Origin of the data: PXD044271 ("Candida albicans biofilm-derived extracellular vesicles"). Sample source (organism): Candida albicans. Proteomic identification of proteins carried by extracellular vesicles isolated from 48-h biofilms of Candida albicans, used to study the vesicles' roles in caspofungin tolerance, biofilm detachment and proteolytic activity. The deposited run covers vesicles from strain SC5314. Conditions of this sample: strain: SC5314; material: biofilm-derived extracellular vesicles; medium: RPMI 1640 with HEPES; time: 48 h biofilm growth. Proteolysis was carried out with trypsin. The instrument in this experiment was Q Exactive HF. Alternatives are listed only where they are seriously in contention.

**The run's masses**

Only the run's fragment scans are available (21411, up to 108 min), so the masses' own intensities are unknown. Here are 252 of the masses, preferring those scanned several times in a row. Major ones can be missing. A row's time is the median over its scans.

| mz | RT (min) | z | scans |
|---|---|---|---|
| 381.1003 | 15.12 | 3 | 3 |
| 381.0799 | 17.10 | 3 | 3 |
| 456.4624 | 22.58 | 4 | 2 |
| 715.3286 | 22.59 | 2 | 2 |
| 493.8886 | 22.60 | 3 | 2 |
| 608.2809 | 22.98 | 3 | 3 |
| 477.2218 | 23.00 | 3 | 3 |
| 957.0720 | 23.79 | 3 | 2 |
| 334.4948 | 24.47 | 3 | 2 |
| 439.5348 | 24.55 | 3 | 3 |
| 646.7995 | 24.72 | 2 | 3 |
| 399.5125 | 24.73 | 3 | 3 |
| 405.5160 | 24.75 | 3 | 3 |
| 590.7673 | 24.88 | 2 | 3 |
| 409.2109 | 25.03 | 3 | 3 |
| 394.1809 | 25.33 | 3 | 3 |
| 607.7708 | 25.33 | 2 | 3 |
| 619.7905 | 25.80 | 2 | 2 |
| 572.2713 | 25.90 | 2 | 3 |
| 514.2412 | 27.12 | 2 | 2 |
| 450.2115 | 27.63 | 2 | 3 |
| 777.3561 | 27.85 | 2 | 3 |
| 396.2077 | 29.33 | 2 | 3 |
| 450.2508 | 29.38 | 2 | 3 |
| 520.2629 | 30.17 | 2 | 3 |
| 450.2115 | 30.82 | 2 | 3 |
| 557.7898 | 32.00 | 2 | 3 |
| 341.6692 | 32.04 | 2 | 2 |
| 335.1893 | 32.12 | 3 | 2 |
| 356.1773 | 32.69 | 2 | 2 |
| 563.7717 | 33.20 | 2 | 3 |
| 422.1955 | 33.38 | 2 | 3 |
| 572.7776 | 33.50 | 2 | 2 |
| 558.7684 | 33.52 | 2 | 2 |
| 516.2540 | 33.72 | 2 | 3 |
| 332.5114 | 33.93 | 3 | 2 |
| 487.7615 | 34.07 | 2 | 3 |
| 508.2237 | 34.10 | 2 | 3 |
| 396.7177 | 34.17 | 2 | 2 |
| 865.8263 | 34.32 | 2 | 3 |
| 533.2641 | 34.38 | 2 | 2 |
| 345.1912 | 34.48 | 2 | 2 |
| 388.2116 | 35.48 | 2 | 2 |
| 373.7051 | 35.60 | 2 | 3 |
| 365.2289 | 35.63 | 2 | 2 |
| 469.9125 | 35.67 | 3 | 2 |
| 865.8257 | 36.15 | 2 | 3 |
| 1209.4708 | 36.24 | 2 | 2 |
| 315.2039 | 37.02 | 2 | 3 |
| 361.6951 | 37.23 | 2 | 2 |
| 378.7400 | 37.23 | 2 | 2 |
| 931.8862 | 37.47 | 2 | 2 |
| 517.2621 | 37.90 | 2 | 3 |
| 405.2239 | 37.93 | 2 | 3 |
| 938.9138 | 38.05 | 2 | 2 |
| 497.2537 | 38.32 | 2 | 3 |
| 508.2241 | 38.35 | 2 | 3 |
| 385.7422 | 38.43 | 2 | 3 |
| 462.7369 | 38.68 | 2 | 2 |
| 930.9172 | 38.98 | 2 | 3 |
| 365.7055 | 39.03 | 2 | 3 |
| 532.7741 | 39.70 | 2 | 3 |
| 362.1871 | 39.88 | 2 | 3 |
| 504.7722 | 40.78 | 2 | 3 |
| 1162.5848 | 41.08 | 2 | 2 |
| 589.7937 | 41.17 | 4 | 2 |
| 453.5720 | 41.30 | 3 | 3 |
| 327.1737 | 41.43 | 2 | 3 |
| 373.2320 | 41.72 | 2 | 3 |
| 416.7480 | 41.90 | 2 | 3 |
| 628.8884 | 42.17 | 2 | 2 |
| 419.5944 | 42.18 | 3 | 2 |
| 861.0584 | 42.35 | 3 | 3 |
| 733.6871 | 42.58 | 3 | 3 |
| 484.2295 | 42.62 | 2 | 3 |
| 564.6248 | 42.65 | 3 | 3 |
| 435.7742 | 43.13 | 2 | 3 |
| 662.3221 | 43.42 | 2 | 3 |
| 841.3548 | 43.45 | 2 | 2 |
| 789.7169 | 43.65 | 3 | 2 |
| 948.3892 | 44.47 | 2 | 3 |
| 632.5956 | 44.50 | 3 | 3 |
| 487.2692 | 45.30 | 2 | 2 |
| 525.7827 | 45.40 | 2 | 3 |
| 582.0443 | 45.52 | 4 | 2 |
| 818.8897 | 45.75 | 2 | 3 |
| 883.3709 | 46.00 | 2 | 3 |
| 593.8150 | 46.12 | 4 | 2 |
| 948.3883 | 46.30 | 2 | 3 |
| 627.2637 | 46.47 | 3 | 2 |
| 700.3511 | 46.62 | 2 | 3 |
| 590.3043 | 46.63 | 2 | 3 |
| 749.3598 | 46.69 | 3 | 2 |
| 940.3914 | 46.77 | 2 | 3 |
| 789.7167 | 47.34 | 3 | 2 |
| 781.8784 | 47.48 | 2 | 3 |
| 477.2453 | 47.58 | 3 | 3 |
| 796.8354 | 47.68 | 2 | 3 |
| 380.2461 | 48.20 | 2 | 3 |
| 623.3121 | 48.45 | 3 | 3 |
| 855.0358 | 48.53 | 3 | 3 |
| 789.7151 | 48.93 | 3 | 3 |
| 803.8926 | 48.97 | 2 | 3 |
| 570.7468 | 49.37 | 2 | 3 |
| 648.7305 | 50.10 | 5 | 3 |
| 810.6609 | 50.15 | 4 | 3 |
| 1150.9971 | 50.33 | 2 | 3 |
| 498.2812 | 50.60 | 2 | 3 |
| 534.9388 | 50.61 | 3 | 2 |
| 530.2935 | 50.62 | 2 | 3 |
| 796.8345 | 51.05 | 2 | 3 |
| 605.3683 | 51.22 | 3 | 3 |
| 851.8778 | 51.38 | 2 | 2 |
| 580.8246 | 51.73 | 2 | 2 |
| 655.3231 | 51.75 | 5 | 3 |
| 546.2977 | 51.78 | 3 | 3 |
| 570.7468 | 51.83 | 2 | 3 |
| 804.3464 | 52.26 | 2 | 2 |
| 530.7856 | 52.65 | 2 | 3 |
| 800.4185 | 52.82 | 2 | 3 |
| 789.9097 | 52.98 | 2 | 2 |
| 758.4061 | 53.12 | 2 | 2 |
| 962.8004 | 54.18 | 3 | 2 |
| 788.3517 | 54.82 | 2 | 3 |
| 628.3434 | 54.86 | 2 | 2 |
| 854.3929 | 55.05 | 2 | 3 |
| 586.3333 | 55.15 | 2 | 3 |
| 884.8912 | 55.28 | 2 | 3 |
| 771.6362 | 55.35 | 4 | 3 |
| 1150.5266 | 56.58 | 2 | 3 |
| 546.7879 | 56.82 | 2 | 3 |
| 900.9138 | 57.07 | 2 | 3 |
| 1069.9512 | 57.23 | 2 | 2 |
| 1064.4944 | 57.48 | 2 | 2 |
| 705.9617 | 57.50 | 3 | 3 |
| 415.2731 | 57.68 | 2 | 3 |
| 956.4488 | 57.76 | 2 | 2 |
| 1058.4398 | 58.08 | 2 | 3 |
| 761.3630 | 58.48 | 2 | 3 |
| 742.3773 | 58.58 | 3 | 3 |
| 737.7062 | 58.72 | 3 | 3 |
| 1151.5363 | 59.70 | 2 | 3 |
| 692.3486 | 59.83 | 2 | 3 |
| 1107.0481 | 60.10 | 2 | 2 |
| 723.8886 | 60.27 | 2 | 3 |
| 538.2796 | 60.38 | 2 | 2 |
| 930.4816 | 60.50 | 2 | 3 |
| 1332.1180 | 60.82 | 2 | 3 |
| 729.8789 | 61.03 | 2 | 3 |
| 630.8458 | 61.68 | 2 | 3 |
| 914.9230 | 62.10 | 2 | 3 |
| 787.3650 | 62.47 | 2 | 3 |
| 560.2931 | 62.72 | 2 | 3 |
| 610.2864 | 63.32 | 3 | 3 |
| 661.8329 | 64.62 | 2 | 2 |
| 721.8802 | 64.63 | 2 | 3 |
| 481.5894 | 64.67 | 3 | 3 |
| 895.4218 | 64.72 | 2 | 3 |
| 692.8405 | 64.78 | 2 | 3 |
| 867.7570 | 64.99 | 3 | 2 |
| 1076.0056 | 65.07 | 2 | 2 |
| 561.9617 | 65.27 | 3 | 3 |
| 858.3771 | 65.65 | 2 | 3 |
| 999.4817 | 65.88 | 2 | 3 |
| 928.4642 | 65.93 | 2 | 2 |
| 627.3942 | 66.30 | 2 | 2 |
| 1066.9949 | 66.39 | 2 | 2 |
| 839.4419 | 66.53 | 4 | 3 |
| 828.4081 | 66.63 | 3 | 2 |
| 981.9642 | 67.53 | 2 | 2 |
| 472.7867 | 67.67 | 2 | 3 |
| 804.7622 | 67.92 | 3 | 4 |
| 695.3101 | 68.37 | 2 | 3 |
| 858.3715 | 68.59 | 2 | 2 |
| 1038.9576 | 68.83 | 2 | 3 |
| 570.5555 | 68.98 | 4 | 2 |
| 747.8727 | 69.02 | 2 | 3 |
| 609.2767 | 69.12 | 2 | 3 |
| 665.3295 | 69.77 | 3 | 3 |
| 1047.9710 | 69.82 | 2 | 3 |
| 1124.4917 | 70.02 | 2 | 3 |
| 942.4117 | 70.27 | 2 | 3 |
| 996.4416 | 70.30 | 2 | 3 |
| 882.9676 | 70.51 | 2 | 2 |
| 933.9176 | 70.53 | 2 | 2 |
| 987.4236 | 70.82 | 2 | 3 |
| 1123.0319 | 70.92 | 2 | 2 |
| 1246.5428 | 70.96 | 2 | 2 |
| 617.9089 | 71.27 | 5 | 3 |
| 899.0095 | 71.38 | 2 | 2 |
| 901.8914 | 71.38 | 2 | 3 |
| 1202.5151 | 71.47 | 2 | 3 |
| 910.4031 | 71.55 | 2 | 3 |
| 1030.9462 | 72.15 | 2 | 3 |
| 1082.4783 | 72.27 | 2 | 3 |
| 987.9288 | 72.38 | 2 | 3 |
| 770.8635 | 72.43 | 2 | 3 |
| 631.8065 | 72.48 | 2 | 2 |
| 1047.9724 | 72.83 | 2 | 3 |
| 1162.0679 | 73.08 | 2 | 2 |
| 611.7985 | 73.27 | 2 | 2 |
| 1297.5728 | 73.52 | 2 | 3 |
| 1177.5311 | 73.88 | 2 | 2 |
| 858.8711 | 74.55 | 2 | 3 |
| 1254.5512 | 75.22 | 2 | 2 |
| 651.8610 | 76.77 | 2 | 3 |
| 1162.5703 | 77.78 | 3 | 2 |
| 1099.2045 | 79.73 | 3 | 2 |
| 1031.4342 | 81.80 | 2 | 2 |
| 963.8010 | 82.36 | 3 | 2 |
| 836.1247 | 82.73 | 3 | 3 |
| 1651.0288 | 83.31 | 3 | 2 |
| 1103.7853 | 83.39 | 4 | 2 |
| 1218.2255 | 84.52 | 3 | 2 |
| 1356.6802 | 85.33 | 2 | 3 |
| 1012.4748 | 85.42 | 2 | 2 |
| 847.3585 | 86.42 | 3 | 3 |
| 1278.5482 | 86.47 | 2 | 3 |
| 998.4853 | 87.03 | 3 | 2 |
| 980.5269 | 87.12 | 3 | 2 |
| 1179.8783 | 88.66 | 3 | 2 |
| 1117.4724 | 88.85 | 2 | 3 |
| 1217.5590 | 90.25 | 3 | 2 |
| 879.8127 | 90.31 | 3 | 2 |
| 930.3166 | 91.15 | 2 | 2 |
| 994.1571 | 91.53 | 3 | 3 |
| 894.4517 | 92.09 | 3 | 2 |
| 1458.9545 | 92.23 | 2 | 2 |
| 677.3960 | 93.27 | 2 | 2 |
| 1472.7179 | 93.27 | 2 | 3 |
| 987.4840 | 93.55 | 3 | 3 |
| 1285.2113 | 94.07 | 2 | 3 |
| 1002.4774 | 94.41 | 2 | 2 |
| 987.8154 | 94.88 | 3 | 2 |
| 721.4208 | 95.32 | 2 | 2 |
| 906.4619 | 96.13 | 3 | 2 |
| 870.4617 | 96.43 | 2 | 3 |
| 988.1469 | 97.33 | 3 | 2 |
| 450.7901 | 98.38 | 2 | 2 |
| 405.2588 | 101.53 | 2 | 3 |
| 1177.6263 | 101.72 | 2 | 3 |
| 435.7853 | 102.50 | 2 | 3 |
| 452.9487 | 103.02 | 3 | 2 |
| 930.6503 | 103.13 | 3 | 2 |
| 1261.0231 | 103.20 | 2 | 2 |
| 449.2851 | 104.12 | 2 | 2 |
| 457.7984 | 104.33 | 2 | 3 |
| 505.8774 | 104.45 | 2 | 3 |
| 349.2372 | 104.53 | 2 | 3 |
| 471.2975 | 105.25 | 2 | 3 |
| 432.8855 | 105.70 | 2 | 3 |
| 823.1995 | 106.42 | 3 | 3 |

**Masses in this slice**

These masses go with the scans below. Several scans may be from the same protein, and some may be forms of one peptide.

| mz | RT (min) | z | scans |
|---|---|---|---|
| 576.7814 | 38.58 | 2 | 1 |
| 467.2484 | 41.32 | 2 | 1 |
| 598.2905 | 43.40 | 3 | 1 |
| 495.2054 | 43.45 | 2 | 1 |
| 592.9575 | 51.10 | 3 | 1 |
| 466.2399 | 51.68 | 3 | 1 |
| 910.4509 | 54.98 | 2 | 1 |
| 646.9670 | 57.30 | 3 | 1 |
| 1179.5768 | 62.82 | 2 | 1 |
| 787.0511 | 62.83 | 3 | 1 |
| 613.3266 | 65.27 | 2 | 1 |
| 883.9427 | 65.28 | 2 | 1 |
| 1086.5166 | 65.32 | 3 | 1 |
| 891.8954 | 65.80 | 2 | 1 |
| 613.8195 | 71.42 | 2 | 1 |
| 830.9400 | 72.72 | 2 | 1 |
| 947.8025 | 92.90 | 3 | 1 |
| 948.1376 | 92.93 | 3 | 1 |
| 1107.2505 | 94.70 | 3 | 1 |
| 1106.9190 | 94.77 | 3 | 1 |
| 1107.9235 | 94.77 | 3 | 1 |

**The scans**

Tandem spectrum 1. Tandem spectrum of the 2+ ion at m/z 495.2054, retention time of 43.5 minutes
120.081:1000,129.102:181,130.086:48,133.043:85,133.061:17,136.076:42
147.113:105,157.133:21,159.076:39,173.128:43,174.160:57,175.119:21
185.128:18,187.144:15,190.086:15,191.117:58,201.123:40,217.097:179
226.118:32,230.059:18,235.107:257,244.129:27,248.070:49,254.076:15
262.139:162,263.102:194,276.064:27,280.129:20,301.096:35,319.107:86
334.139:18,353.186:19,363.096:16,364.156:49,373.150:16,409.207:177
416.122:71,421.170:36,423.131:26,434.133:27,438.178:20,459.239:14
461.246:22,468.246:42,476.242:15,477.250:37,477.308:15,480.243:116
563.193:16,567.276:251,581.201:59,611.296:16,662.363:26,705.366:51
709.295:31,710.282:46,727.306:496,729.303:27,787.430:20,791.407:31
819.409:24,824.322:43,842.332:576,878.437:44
Assignment: FDC[Carbamidomethyl]SAFDK
Probability correct: 0.99
Protein: Cell surface GPI-anchored protein ECM33 (ECM331, Q5AGC4)
What each peak is: 120.081 imm(F) | 129.102 y1-18 | 130.086 y1-17 | 133.043 imm(C(cam)) | 147.113 y1 | 159.076 int(SA) | 230.059 int(C[Carbamidomethyl]S-18) | 235.107 a2 | 244.129 y2-18 | 248.070 int(C[Carbamidomethyl]S) | 262.139 y2 | 263.102 b2 | 276.064 int(DC[Carbamidomethyl]) | 301.096 int(C[Carbamidomethyl]SA-18) | 319.107 int(C[Carbamidomethyl]SA) | 334.139 int(AFD) | 363.096 int(DC[Carbamidomethyl]S) | 364.156 y6^2+ | 409.207 y3 | 421.170 int(SAFD) | 423.131 b3 | 434.133 int(DC[Carbamidomethyl]SA) | 480.243 y4 | 563.193 b5-18 | 567.276 y5 | 581.201 b5 | 709.295 y6-18 | 710.282 y6-17 | 727.306 y6 | 824.322 y7-18 | 842.332 y7

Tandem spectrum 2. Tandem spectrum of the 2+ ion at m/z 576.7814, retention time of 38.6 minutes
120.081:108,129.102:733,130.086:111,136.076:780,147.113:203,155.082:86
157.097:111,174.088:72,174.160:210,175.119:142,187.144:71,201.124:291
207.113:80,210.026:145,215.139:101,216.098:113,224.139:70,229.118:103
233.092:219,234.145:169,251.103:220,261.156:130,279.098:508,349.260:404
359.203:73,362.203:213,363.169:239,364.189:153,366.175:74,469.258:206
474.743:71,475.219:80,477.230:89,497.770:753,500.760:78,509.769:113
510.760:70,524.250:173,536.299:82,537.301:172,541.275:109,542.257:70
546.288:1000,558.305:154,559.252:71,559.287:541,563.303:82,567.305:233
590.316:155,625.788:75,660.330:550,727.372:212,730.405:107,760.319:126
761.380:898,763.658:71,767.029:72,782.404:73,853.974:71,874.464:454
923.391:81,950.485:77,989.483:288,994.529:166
Assignment: YDITNPSTGGK
Probability correct: 0.99
Protein: glycine--tRNA ligase (GRS1, Q5A2A5)
What each peak is: 129.102 y1-18 | 130.086 y1-17 | 136.076 imm(Y) | 147.113 y1 | 187.144 int(IT-28) | 201.124 int(DI-28) | 215.139 int(IT) | 216.098 int(TN) | 229.118 int(DI) | 251.103 a2 | 261.156 y3 | 279.098 b2 | 362.203 y4 | 364.189 a3 | 475.219 b4-18 | 546.288 y6 | 660.330 y7 | 761.380 y8 | 874.464 y9 | 989.483 y10

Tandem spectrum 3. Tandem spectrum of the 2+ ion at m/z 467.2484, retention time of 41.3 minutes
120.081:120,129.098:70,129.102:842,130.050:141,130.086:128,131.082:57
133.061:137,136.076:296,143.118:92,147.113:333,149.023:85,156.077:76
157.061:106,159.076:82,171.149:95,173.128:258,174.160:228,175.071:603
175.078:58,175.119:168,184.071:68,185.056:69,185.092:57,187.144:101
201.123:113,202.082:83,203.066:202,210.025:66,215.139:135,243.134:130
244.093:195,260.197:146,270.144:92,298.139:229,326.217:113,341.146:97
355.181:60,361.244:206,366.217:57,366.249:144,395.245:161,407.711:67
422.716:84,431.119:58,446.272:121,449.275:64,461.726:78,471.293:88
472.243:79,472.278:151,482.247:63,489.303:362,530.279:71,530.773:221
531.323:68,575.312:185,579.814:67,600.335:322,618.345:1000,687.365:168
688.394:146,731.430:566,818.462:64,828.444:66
Assignment: DSLEQTLK
Probability correct: 0.99
Protein: glycine--tRNA ligase (GRS1, Q5A2A5)
What each peak is: 129.102 y1-18 | 130.086 y1-17 | 147.113 y1 | 173.128 int(SL-28) | 175.071 a2 | 185.056 b2-18 | 187.144 int(TL-28) | 201.123 int(SL) | 203.066 b2 | 215.139 int(TL) | 243.134 int(LE) | 260.197 y2 | 298.139 b3-18 | 361.244 y3 | 366.217 y6^2+ | 471.293 y4-18 | 472.243 int(LEQT) | 472.278 y4-17 | 489.303 y4 | 600.335 y5-18 | 618.345 y5 | 731.430 y6 | 818.462 y7

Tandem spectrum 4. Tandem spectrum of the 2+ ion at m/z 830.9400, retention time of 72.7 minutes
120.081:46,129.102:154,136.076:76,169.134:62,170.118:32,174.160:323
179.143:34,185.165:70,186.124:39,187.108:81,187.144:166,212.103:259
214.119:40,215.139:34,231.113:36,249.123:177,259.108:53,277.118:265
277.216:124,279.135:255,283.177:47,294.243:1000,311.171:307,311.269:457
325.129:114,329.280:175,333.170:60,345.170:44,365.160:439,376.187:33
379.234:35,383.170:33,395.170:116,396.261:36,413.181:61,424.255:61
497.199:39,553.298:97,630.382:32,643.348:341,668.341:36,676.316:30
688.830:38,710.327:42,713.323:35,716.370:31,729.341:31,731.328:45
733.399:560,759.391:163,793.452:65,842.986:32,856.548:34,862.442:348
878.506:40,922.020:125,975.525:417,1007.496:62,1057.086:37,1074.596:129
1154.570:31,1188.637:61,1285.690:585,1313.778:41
Assignment: EFVPNVIEPSFGIGR
Probability correct: 0.99
Protein: glycine--tRNA ligase (GRS1, Q5A2A5)
What each peak is: 120.081 imm(F) | 249.123 a2 | 259.108 b2-18 | 277.118 b2 | 311.171 int(VPN) | 376.187 b3 | 424.255 int(PNVI) | 553.298 int(PNVIE) | 643.348 y12^2+ | 668.341 b6-18 | 716.370 y7-17 | 733.399 y7 | 862.442 y8 | 975.525 y9 | 1074.596 y10 | 1188.637 y11 | 1285.690 y12

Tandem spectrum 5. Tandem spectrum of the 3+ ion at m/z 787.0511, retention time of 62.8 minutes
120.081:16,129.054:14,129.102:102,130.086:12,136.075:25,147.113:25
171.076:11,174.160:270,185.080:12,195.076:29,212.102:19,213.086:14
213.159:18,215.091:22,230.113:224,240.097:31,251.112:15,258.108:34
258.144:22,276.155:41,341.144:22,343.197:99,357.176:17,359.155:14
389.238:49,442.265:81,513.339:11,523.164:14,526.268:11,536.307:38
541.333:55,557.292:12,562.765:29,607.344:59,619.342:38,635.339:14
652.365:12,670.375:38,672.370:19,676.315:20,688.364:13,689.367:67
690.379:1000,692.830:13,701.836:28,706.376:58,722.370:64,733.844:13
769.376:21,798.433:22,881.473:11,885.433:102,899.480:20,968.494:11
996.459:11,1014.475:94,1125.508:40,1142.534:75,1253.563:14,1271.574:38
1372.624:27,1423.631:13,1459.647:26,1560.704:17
Assignment: TQIVVEQTSTEQEYDAFLEK picked at isotope +1
Probability correct: 0.99
Protein: Cofilin (COF1, A0A1D8PMW6)
What each peak is: 120.081 imm(F) | 129.102 y1-18 | 130.086 y1-17 | 136.075 imm(Y) | 147.113 y1 | 212.102 b2-18 | 213.086 b2-17 | 213.159 int(IV) | 230.113 b2 | 240.097 int(EQ-18) | 258.108 int(EQ) | 258.144 y2-18 | 276.155 y2 | 341.144 int(EQT-18) | 343.197 b3 | 357.176 int(VEQ) | 359.155 int(EQT) | 389.238 y3 | 442.265 b4 | 513.339 a5 | 536.307 y4 | 541.333 b5 | 562.765 y9-18^2+ | 607.344 y5 | 652.365 b6-18 | 670.375 b6 | 722.370 y6 | 798.433 b7 | 881.473 b8-18 | 885.433 y7 | 899.480 b8 | 968.494 b9-18 | 996.459 y8-18 | 1014.475 y8 | 1125.508 y9-17 | 1142.534 y9 | 1253.563 y10-18 | 1271.574 y10 | 1372.624 y11 | 1459.647 y12 | 1560.704 y13

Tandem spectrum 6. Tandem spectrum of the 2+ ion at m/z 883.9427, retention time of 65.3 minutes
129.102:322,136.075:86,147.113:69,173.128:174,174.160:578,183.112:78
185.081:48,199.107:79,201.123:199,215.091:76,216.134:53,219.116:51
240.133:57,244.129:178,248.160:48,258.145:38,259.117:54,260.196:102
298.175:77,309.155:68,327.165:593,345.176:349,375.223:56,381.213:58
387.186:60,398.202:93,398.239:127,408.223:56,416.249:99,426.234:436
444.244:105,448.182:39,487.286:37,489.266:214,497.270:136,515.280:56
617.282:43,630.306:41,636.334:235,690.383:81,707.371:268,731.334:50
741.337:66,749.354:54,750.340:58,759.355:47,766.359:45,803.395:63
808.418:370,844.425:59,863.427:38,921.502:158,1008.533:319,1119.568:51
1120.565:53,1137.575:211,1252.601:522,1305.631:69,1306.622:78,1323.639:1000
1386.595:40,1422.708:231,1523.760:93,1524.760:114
Assignment: SGVTVADESLTAFNDLK
Probability correct: 0.99
Protein: Cofilin (COF1, A0A1D8PMW6)
What each peak is: 129.102 y1-18 | 147.113 y1 | 173.128 int(VT-28) | 183.112 int(VT-18) | 201.123 int(VT) | 216.134 a3 | 240.133 int(GVT-18) | 244.129 b3 | 258.145 int(GVT) | 260.196 y2 | 327.165 b4-18 | 345.176 b4 | 375.223 y3 | 387.186 int(TVAD) | 416.249 a5 | 426.234 b5-18 | 444.244 b5 | 448.182 int(AFND) | 487.286 a6 | 489.266 y4 | 497.270 b6-18 | 515.280 b6 | 630.306 b7 | 636.334 y5 | 707.371 y6 | 741.337 b8-18 | 759.355 b8 | 803.395 y15-17^2+ | 808.418 y7 | 921.502 y8 | 1008.533 y9 | 1119.568 y10-18 | 1120.565 y10-18 iso1 | 1137.575 y10 | 1252.601 y11 | 1305.631 y12-18 | 1306.622 y12-17 | 1323.639 y12 | 1422.708 y13 | 1523.760 y14 | 1524.760 y14 iso1

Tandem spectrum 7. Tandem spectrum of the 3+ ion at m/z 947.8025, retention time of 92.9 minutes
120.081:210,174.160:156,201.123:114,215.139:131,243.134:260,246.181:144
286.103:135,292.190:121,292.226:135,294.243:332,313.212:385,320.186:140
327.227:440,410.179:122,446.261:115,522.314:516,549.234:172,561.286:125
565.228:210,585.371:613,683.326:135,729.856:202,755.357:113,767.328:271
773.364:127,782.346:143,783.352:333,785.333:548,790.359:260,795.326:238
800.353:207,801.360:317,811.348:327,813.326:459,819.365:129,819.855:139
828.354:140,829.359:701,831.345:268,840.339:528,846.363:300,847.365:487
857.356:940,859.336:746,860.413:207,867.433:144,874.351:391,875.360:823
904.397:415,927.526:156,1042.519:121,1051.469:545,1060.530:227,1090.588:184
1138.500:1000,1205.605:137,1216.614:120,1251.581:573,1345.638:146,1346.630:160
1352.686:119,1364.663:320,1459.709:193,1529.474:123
Assignment: IEFNDLQTVTDSLILSFNNDDAEVK picked at isotope +1
Probability correct: 0.99
Protein: Cell surface GPI-anchored protein ECM33 (ECM331, Q5AGC4)
What each peak is: 120.081 imm(F) | 215.139 a2 | 243.134 b2 | 246.181 y2 | 446.261 y4 | 561.286 y5 | 790.359 y7 | 860.413 b7 | 904.397 y8 | 1042.519 b9-18 | 1051.469 y9 | 1060.530 b9 | 1138.500 y10 | 1251.581 y11 | 1345.638 b12-18 | 1346.630 b12-18 iso1 | 1364.663 y12

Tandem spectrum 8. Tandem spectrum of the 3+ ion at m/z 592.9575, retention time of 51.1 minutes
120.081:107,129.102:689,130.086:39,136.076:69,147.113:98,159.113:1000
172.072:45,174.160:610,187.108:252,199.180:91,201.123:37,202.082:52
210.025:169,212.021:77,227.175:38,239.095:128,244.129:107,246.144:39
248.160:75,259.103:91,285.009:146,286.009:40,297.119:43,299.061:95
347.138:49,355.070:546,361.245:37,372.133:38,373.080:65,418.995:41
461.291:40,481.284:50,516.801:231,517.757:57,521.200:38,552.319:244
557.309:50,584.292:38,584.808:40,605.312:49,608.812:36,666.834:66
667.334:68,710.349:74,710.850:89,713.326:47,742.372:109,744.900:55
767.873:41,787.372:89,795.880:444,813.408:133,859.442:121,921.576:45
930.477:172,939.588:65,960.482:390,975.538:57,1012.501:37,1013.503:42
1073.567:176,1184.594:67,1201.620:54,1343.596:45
Assignment: SVGNSMQIFAHDELTK
Probability correct: 0.99
Protein: Cell surface GPI-anchored protein ECM33 (ECM331, Q5AGC4)
What each peak is: 120.081 imm(F) | 129.102 y1-18 | 130.086 y1-17 | 147.113 y1 | 159.113 a2 | 172.072 int(GN) | 187.108 b2 | 202.082 int(NS) | 244.129 b3 | 248.160 y2 | 259.103 int(GNS) | 347.138 int(SMQ) | 361.245 y3 | 605.312 y5 | 666.834 y11^2+ | 667.334 y11^2+ iso1 | 710.349 y12^2+ | 710.850 y12^2+ iso1 | 742.372 y6 | 787.372 y14-17^2+ | 795.880 y14^2+ | 813.408 y7 | 960.482 y8 | 1073.567 y9 | 1184.594 y10-17 | 1201.620 y10

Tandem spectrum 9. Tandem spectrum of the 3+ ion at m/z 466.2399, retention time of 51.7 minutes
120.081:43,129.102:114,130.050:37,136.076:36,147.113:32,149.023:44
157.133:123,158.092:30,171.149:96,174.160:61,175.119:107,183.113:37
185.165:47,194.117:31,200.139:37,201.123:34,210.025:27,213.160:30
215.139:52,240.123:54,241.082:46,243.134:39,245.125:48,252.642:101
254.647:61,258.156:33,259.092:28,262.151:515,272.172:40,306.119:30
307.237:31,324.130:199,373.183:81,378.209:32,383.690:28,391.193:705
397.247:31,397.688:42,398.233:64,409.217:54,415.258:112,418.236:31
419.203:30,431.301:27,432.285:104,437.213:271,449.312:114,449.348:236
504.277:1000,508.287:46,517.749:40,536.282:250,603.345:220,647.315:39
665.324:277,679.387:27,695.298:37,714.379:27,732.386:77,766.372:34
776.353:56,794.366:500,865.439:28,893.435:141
Assignment: ADHLVEEVLESR
Probability correct: 0.99
Protein: glycine--tRNA ligase (GRS1, Q5A2A5)
What each peak is: 158.092 y1-17 | 175.119 y1 | 185.165 int(LV-28) | 213.160 int(LV) | 215.139 int(LE-28) | 241.082 int(EE-18) | 243.134 int(LE) | 245.125 y2-17 | 252.642 y4^2+ | 259.092 int(EE) | 262.151 y2 | 306.119 b3-18 | 324.130 b3 | 373.183 y3-18 | 391.193 y3 | 397.688 b7^2+ | 409.217 a4 | 419.203 b4-18 | 437.213 b4 | 504.277 y4 | 508.287 a5 | 536.282 b5 | 603.345 y5 | 647.315 b6-18 | 665.324 b6 | 714.379 y6-18 | 732.386 y6 | 766.372 a7 | 776.353 b7-18 | 794.366 b7 | 865.439 a8 | 893.435 b8

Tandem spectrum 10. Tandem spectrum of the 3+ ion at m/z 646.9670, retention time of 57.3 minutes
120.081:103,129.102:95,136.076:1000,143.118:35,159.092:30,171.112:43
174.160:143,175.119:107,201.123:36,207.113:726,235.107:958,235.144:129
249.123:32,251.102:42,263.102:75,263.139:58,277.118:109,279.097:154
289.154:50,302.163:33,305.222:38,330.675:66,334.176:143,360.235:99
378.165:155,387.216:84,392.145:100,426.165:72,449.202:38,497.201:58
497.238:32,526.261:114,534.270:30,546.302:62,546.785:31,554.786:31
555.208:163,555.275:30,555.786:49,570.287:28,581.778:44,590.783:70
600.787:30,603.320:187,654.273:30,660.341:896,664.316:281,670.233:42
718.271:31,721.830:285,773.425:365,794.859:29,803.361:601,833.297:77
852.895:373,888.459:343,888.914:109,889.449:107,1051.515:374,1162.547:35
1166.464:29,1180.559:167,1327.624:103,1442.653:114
Assignment: YAVYDFEYDIGGGEGKR
Probability correct: 0.99
Protein: Cofilin (COF1, A0A1D8PMW6)
What each peak is: 120.081 imm(F) | 136.076 imm(Y) | 143.118 int(AV-28) | 171.112 int(AV) | 175.119 y1 | 207.113 a2 | 235.107 b2 | 235.144 int(VY-28) | 249.123 int(FE-28) | 251.102 int(YD-28) | 263.102 int(DF) | 263.139 int(VY) | 277.118 int(FE) | 279.097 int(YD) | 302.163 y6^2+ | 330.675 y7^2+ | 334.176 b3 | 360.235 y3 | 378.165 int(VYD) | 387.216 y8^2+ | 392.145 int(DFE) | 426.165 int(YDF) | 449.202 int(AVYD) | 497.238 b4 | 526.261 y10^2+ | 546.302 y5 | 555.208 int(YDFE) | 581.778 y11-18^2+ | 590.783 y11^2+ | 603.320 y6 | 660.341 y7 | 664.316 y12^2+ | 721.830 y13^2+ | 773.425 y8 | 803.361 y14^2+ | 852.895 y15^2+ | 888.459 y9 | 1051.515 y10 | 1162.547 y11-18 | 1166.464 b9 | 1180.559 y11 | 1327.624 y12 | 1442.653 y13

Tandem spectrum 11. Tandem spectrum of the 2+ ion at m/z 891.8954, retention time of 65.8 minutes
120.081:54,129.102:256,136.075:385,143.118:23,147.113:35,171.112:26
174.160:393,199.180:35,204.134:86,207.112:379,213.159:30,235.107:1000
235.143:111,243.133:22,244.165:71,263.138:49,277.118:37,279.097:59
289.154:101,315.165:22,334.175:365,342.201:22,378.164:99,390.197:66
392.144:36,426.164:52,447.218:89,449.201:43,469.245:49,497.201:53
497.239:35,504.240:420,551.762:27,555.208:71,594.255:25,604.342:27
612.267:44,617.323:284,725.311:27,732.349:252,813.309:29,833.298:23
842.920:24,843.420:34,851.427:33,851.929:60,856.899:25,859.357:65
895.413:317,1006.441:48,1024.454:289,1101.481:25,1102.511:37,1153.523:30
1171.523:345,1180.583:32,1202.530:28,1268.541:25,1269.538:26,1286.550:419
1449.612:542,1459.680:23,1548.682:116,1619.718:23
Relative to scan 10, the neutral mass is about 156.10 Da lighter. Recurring here: scan 10's b2, b3 and b4. Shifted by that mass: that scan's y3 to 204.134 (y2 here), y5 to 390.197 (y4 here), y6 to 447.218 (y5 here), y7 to 504.240 (y6 here), y8 to 617.323 (y7 here).
Assignment: YAVYDFEYDIGGGEGK
Probability correct: 0.99
Protein: Cofilin (COF1, A0A1D8PMW6)
What each peak is: 120.081 imm(F) | 129.102 y1-18 | 136.075 imm(Y) | 143.118 int(AV-28) | 147.113 y1 | 171.112 int(AV) | 204.134 y2 | 207.112 a2 | 235.107 b2 | 235.143 int(VY-28) | 263.138 int(VY) | 277.118 int(FE) | 279.097 int(YD) | 315.165 y3-18 | 334.175 b3 | 378.164 int(VYD) | 390.197 y4 | 392.144 int(DFE) | 426.164 int(YDF) | 447.218 y5 | 449.201 int(AVYD) | 469.245 a4 | 497.239 b4 | 504.240 y6 | 555.208 int(YDFE) | 594.255 b5-18 | 612.267 b5 | 617.323 y7 | 725.311 y13^2+ | 732.349 y8 | 895.413 y9 | 1006.441 y10-18 | 1024.454 y10 | 1153.523 y11-18 | 1171.523 y11 | 1268.541 y12-18 | 1269.538 y12-18 iso1 | 1286.550 y12 | 1449.612 y13 | 1548.682 y14 | 1619.718 y15

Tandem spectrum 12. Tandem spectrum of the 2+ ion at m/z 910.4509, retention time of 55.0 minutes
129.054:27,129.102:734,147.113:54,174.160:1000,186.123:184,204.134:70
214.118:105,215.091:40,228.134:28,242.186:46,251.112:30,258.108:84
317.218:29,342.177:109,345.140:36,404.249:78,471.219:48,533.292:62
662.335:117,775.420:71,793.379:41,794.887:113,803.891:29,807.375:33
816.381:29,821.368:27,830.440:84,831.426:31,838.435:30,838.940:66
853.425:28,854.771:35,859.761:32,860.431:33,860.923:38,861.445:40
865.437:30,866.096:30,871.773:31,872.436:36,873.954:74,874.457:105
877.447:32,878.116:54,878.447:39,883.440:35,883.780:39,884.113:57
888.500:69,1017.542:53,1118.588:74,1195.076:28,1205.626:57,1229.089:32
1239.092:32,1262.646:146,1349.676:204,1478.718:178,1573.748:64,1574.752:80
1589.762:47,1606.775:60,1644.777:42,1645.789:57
Assignment: NVQESGSTELIEESIGK
Probability correct: 0.99
Protein: glycine--tRNA ligase (GRS1, Q5A2A5)
What each peak is: 129.102 y1-18 | 147.113 y1 | 186.123 a2 | 204.134 y2 | 214.118 b2 | 317.218 y3 | 342.177 b3 | 345.140 int(QES) | 404.249 y4 | 471.219 b4 | 533.292 y5 | 662.335 y6 | 775.420 y7 | 794.887 y15-18^2+ | 803.891 y15^2+ | 853.425 y16^2+ | 888.500 y8 | 1017.542 y9 | 1118.588 y10 | 1205.626 y11 | 1262.646 y12 | 1349.676 y13 | 1478.718 y14 | 1589.762 y15-17 | 1606.775 y15

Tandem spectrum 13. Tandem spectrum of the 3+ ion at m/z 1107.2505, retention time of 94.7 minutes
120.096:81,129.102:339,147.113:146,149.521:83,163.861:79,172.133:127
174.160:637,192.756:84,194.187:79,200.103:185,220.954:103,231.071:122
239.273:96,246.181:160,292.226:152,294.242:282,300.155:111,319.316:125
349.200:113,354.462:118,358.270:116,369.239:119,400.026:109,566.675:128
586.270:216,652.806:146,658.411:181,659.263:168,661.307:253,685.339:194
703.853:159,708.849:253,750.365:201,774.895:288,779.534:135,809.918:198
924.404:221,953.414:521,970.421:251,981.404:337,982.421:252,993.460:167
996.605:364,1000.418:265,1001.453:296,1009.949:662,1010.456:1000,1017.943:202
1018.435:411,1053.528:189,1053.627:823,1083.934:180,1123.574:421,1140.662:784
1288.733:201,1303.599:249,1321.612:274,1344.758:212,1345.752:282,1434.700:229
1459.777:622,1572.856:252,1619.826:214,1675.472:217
Assignment: LEDEVVKEYESILAQIDGFSGPQLGELIVK picked at isotope +1
Probability correct: 0.90
Protein: glycine--tRNA ligase (GRS1, Q5A2A5)
What each peak is: 129.102 y1-18 | 147.113 y1 | 246.181 y2 | 300.155 int(LGE) | 586.270 b5 | 658.411 y6 | 661.307 b11^2+ | 685.339 b6 | 708.849 b12-18^2+ | 809.918 b14^2+ | 996.605 y9 | 1053.627 y10 | 1140.662 y11 | 1303.599 b11-18 | 1321.612 b11 | 1344.758 y13 | 1345.752 y13 iso1 | 1434.700 b12 | 1459.777 y14 | 1572.856 y15

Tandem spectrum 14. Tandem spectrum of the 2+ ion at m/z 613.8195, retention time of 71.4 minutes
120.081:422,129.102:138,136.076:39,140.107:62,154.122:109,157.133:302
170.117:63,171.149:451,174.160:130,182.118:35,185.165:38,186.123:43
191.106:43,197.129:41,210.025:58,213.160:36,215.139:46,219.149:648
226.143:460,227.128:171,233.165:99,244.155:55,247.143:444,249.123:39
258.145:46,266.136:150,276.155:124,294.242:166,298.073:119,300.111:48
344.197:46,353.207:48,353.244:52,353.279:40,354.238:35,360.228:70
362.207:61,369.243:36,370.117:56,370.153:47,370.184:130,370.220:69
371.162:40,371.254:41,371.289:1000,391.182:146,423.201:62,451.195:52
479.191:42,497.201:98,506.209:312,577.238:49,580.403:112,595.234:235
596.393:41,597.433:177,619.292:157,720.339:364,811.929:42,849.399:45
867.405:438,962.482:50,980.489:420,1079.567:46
Assignment: FVIFTLN[Deamidated]DEK
Probability correct: 0.99
Protein: Cofilin (COF1, A0A1D8PMW6)
What each peak is: 120.081 imm(F) | 129.102 y1-18 | 185.165 int(VI-28) | 197.129 int(TL-18) | 213.160 int(VI) | 215.139 int(TL) | 219.149 a2 | 247.143 b2 | 249.123 int(FT) | 258.145 y2-18 | 276.155 y2 | 344.197 int(IFT-18) | 360.228 b3 | 362.207 int(IFT) | 391.182 y3 | 506.209 y4 | 619.292 y5 | 720.339 y6 | 849.399 y7-18 | 867.405 y7 | 962.482 y8-18 | 980.489 y8 | 1079.567 y9

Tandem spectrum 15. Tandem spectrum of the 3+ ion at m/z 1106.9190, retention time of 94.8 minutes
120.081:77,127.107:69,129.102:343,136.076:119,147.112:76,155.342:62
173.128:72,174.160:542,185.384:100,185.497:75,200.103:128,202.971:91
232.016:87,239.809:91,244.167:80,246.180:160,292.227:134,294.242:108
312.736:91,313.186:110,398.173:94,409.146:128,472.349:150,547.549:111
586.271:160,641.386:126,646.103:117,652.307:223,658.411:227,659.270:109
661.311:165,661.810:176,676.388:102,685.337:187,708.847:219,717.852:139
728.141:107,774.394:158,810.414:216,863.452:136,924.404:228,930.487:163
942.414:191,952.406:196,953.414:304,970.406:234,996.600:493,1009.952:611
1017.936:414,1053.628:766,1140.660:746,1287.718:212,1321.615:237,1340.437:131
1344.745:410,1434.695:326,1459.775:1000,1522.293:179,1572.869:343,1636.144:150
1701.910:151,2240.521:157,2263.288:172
Assignment: LEDEVVKEYESILAQIDGFSGPQLGELIVK
Probability correct: 0.99
Protein: glycine--tRNA ligase (GRS1, Q5A2A5)
What each peak is: 120.081 imm(F) | 129.102 y1-18 | 136.076 imm(Y) | 147.112 y1 | 200.103 int(AQ) | 246.180 y2 | 313.186 int(LAQ) | 472.349 y4 | 586.271 b5 | 641.386 y6-17 | 652.307 b11-18^2+ | 658.411 y6 | 661.311 b11^2+ | 661.810 b11^2+ iso1 | 685.337 b6 | 708.847 b12-18^2+ | 717.852 b12^2+ | 774.394 b13^2+ | 930.487 b16^2+ | 996.600 y9 | 1053.628 y10 | 1140.660 y11 | 1287.718 y12 | 1321.615 b11 | 1344.745 y13 | 1434.695 b12 | 1459.775 y14 | 1572.869 y15

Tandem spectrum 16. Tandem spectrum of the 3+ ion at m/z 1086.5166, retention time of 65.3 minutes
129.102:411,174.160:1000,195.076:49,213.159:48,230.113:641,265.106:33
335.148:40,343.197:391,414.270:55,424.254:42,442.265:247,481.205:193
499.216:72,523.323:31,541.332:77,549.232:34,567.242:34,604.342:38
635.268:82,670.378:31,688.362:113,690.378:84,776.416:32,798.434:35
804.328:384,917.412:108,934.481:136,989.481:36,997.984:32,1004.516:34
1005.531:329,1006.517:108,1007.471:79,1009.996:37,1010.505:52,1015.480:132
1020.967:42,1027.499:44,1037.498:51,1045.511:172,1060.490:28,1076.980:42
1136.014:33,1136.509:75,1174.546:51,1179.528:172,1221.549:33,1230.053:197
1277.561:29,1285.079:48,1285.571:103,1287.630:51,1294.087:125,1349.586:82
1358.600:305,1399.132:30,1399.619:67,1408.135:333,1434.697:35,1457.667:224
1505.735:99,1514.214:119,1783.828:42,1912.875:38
Assignment: TQIVVEQTSTEQEYDAFLEKLPENEC[Carbamidomethyl]R picked at isotope +1
Probability correct: 0.99
Protein: Cofilin (COF1, A0A1D8PMW6)
What each peak is: 213.159 int(IV) | 230.113 b2 | 335.148 y2 | 343.197 b3 | 414.270 a4 | 424.254 b4-18 | 442.265 b4 | 523.323 b5-18 | 541.332 b5 | 670.378 b6 | 798.434 b7 | 804.328 y6 | 917.412 y7 | 1020.967 y16^2+ | 1027.499 y8-18 | 1045.511 y8 | 1076.980 y17-17^2+ | 1136.014 y18^2+ | 1136.509 y18^2+ iso1 | 1174.546 y9 | 1179.528 y19^2+ | 1221.549 y20-17^2+ | 1230.053 y20^2+ | 1285.079 y21-18^2+ | 1285.571 y21-17^2+ | 1287.630 y10 | 1294.087 y21^2+ | 1349.586 y22-18^2+ | 1358.600 y22^2+ | 1399.132 y23-18^2+ | 1399.619 y23-17^2+ | 1408.135 y23^2+ | 1434.697 y11 | 1457.667 y24^2+ | 1505.735 y12 | 1514.214 y25^2+ | 1783.828 y14 | 1912.875 y15

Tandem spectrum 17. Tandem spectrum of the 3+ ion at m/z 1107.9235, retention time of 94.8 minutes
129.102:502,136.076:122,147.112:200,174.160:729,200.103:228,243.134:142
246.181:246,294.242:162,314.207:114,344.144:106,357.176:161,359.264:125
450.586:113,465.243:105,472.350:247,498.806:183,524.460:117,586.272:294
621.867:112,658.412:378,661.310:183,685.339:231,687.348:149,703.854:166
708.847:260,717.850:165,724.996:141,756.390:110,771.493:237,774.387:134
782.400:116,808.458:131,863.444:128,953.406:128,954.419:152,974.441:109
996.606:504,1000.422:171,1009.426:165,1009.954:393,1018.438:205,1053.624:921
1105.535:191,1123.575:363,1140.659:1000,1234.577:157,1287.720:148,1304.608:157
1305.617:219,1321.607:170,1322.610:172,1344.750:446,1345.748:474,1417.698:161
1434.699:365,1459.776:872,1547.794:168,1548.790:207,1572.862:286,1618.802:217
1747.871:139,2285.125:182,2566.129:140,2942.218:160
Assignment: LEDEVVKEYESILAQIDGFSGPQLGELIVK picked at isotope +3
Probability correct: 0.98
Protein: glycine--tRNA ligase (GRS1, Q5A2A5)
What each peak is: 129.102 y1-18 | 136.076 imm(Y) | 147.112 y1 | 200.103 int(AQ) | 243.134 b2 | 246.181 y2 | 314.207 int(SIL) | 344.144 int(DEV) | 357.176 int(QID) | 359.264 y3 | 472.350 y4 | 498.806 y9^2+ | 586.272 b5 | 658.412 y6 | 661.310 b11^2+ | 685.339 b6 | 708.847 b12-18^2+ | 717.850 b12^2+ | 771.493 y7 | 774.387 b13^2+ | 996.606 y9 | 1053.624 y10 | 1105.535 b9 | 1140.659 y11 | 1234.577 b10 | 1287.720 y12 | 1321.607 b11 | 1322.610 b11 iso1 | 1344.750 y13 | 1345.748 y13 iso1 | 1434.699 b12 | 1459.776 y14 | 1547.794 b13 | 1548.790 b13 iso1 | 1572.862 y15 | 1618.802 b14

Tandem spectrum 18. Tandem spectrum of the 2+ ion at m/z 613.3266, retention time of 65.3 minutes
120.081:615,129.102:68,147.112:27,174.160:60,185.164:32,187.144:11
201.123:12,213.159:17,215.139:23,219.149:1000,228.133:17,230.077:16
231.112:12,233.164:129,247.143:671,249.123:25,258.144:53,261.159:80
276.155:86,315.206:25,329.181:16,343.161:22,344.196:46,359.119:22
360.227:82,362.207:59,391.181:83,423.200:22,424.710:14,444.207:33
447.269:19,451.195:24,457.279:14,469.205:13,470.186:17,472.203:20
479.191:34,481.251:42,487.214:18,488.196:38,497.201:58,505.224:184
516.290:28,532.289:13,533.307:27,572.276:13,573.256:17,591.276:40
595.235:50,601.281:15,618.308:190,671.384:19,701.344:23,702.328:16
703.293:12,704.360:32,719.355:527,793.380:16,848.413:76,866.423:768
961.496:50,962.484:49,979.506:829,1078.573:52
Against scan 14, the neutral mass is about 0.99 Da lighter. Shared peaks include that scan's b2, b3, y2 and y3. Moved by the same mass: scan 14's y4 to 505.224, y5 to 618.308, y6 to 719.355, y7 to 866.423, y8 to 979.506.
Assignment: FVIFTLNDEK
Probability correct: 0.99
Protein: Cofilin (COF1, A0A1D8PMW6)
What each peak is: 120.081 imm(F) | 129.102 y1-18 | 147.112 y1 | 185.164 int(VI-28) | 187.144 int(TL-28) | 213.159 int(VI) | 215.139 int(TL) | 219.149 a2 | 228.133 int(LN) | 230.077 int(ND) | 231.112 int(FT-18) | 233.164 int(IF-28) | 247.143 b2 | 249.123 int(FT) | 258.144 y2-18 | 261.159 int(IF) | 276.155 y2 | 329.181 int(TLN) | 343.161 int(LND) | 344.196 int(IFT-18) | 359.119 int(NDE) | 360.227 b3 | 362.207 int(IFT) | 391.181 y3 | 424.710 y7-18^2+ | 444.207 int(TLND) | 472.203 int(LNDE) | 481.251 y8-18^2+ | 487.214 y4-18 | 488.196 y4-17 | 505.224 y4 | 601.281 y5-17 | 618.308 y5 | 701.344 y6-18 | 702.328 y6-17 | 719.355 y6 | 848.413 y7-18 | 866.423 y7 | 961.496 y8-18 | 962.484 y8-17 | 979.506 y8 | 1078.573 y9

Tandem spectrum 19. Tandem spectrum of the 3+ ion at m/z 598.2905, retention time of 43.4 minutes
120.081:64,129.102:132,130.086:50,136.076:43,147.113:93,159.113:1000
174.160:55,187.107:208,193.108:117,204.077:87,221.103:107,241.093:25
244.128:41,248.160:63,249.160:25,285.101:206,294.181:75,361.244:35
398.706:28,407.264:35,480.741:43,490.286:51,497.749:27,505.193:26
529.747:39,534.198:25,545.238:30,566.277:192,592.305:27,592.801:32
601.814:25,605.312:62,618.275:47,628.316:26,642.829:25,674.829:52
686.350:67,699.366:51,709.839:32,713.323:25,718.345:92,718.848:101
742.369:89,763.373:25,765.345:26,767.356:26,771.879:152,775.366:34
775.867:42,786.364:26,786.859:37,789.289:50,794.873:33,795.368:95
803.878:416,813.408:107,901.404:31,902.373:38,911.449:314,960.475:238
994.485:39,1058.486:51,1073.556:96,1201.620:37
Relative to scan 8, the neutral mass is about 16.00 Da heavier. The peaks in common include that scan's y2, y3, y5, y6, y7, y8, y9 and y10. Shifted by that mass, divided by the ion's charge: that scan's y11^2+ to 674.829, y12^2+ to 718.345, y14^2+ to 803.878.
Assignment: SVGNSM[Oxidation]QIFAHDELTK
Probability correct: 0.99
Protein: Cell surface GPI-anchored protein ECM33 (ECM331, Q5AGC4)
What each peak is: 120.081 imm(F) | 129.102 y1-18 | 130.086 y1-17 | 147.113 y1 | 159.113 a2 | 187.107 b2 | 244.128 b3 | 248.160 y2 | 361.244 y3 | 480.741 y8^2+ | 490.286 y4 | 592.305 y10-18^2+ | 592.801 y10-17^2+ | 605.312 y5 | 642.829 y11-64^2+ | 674.829 y11^2+ | 686.350 y12-64^2+ | 709.839 y12-17^2+ | 718.345 y12^2+ | 718.848 y12^2+ iso1 | 742.369 y6 | 771.879 y14-64^2+ | 775.366 y13^2+ | 775.867 y13^2+ iso1 | 794.873 y14-18^2+ | 795.368 y14-17^2+ | 803.878 y14^2+ | 813.408 y7 | 960.475 y8 | 1073.556 y9 | 1201.620 y10
Further peaks fit a co-eluting peptide: HM[Oxidation]PDYELFK/2 at m/z 598.27, with 285.101 b2 | 294.181 y2 | 407.264 y3 | 699.366 y5 | 789.289 b6 | 902.373 b7 | 911.449 y7 | 1058.486 y8

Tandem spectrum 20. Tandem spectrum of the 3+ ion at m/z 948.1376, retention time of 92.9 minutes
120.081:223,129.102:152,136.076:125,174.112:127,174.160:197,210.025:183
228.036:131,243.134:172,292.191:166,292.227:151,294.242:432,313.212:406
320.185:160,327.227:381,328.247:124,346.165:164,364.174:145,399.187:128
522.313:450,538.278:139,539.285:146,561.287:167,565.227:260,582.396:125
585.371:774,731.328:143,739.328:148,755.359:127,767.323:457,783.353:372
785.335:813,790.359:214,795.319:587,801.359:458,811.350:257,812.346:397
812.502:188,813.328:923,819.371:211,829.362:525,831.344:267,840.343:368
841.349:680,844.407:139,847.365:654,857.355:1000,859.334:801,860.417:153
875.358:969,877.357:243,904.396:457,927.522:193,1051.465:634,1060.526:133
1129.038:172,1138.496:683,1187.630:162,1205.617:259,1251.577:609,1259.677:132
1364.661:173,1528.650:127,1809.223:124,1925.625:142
Assignment: IEFNDLQTVTDSLILSFNNDDAEVK picked at isotope +2
Probability correct: 0.90
Protein: Cell surface GPI-anchored protein ECM33 (ECM331, Q5AGC4)
What each peak is: 120.081 imm(F) | 129.102 y1-18 | 243.134 b2 | 561.287 y5 | 790.359 y7 | 860.417 b7 | 904.396 y8 | 1051.465 y9 | 1060.526 b9 | 1138.496 y10 | 1251.577 y11 | 1364.661 y12

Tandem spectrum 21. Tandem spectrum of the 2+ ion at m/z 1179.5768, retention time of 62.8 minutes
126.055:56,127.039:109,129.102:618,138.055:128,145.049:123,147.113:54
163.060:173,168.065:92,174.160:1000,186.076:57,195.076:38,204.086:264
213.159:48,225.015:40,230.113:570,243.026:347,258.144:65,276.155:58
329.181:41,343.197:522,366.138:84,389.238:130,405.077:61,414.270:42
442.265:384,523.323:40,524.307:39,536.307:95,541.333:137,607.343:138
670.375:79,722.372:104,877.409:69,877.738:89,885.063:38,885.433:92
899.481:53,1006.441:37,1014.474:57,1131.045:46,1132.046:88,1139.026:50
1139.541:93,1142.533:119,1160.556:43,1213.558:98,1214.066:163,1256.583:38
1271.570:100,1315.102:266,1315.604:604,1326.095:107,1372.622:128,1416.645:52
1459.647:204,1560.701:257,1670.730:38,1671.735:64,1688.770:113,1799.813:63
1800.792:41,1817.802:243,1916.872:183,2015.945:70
Assignment: TQIVVEQTSTEQEYDAFLEK
Probability correct: 0.99
Protein: Cofilin (COF1, A0A1D8PMW6)
What each peak is: 129.102 y1-18 | 147.113 y1 | 213.159 int(IV) | 230.113 b2 | 258.144 y2-18 | 276.155 y2 | 343.197 b3 | 389.238 y3 | 414.270 a4 | 442.265 b4 | 523.323 b5-18 | 524.307 b5-17 | 536.307 y4 | 541.333 b5 | 607.343 y5 | 670.375 b6 | 722.372 y6 | 885.433 y7 | 899.481 b8 | 1014.474 y8 | 1142.533 y9 | 1271.570 y10 | 1372.622 y11 | 1459.647 y12 | 1560.701 y13 | 1671.735 y14-17 | 1688.770 y14 | 1817.802 y15 | 1916.872 y16 | 2015.945 y17

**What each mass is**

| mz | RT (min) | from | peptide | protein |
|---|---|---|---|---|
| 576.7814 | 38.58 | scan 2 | YDITNPSTGGK | GRS1 |
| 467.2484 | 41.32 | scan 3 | DSLEQTLK | GRS1 |
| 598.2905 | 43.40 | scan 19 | SVGNSM[Oxidation]QIFAHDELTK | ECM331 |
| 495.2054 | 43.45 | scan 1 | FDC[Carbamidomethyl]SAFDK | ECM331 |
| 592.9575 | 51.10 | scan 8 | SVGNSMQIFAHDELTK | ECM331 |
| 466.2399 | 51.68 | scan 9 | ADHLVEEVLESR | GRS1 |
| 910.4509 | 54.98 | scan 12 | NVQESGSTELIEESIGK | GRS1 |
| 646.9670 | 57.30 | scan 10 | YAVYDFEYDIGGGEGKR | COF1 |
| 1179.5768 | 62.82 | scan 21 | TQIVVEQTSTEQEYDAFLEK | COF1 |
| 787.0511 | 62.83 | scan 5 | TQIVVEQTSTEQEYDAFLEK picked at isotope +1 | COF1 |
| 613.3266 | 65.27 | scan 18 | FVIFTLNDEK | COF1 |
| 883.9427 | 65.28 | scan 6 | SGVTVADESLTAFNDLK | COF1 |
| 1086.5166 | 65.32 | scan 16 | TQIVVEQTSTEQEYDAFLEKLPENEC[Carbamidomethyl]R picked at isotope +1 | COF1 |
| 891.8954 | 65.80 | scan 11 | YAVYDFEYDIGGGEGK | COF1 |
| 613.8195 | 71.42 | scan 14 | FVIFTLN[Deamidated]DEK | COF1 |
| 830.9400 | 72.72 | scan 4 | EFVPNVIEPSFGIGR | GRS1 |
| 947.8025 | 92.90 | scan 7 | IEFNDLQTVTDSLILSFNNDDAEVK picked at isotope +1 | ECM331 |
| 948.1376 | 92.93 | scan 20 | IEFNDLQTVTDSLILSFNNDDAEVK picked at isotope +2 | ECM331 |
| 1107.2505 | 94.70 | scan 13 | LEDEVVKEYESILAQIDGFSGPQLGELIVK picked at isotope +1 | GRS1 |
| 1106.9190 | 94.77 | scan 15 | LEDEVVKEYESILAQIDGFSGPQLGELIVK | GRS1 |
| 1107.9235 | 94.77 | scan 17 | LEDEVVKEYESILAQIDGFSGPQLGELIVK picked at isotope +3 | GRS1 |

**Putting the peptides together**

- Scans 1, 7, 8, 19 and 20: 3 peptides of Cell surface GPI-anchored protein ECM33 (ECM331, Q5AGC4). These scans cover residues 176-200, 247-262 and 328-335 of its 413 residues.
- Scans 2, 3, 4, 9, 12, 13, 15 and 17: 6 peptides of glycine--tRNA ligase (GRS1, Q5A2A5). These scans cover residues 13-20, 105-116, 151-191, 299-315 and 492-506 of its 652 residues.
- Scans 5, 6, 10, 11, 14, 16, 18 and 21: 6 peptides of Cofilin (COF1, A0A1D8PMW6). These scans cover residues 4-20 and 27-80 of its 141 residues.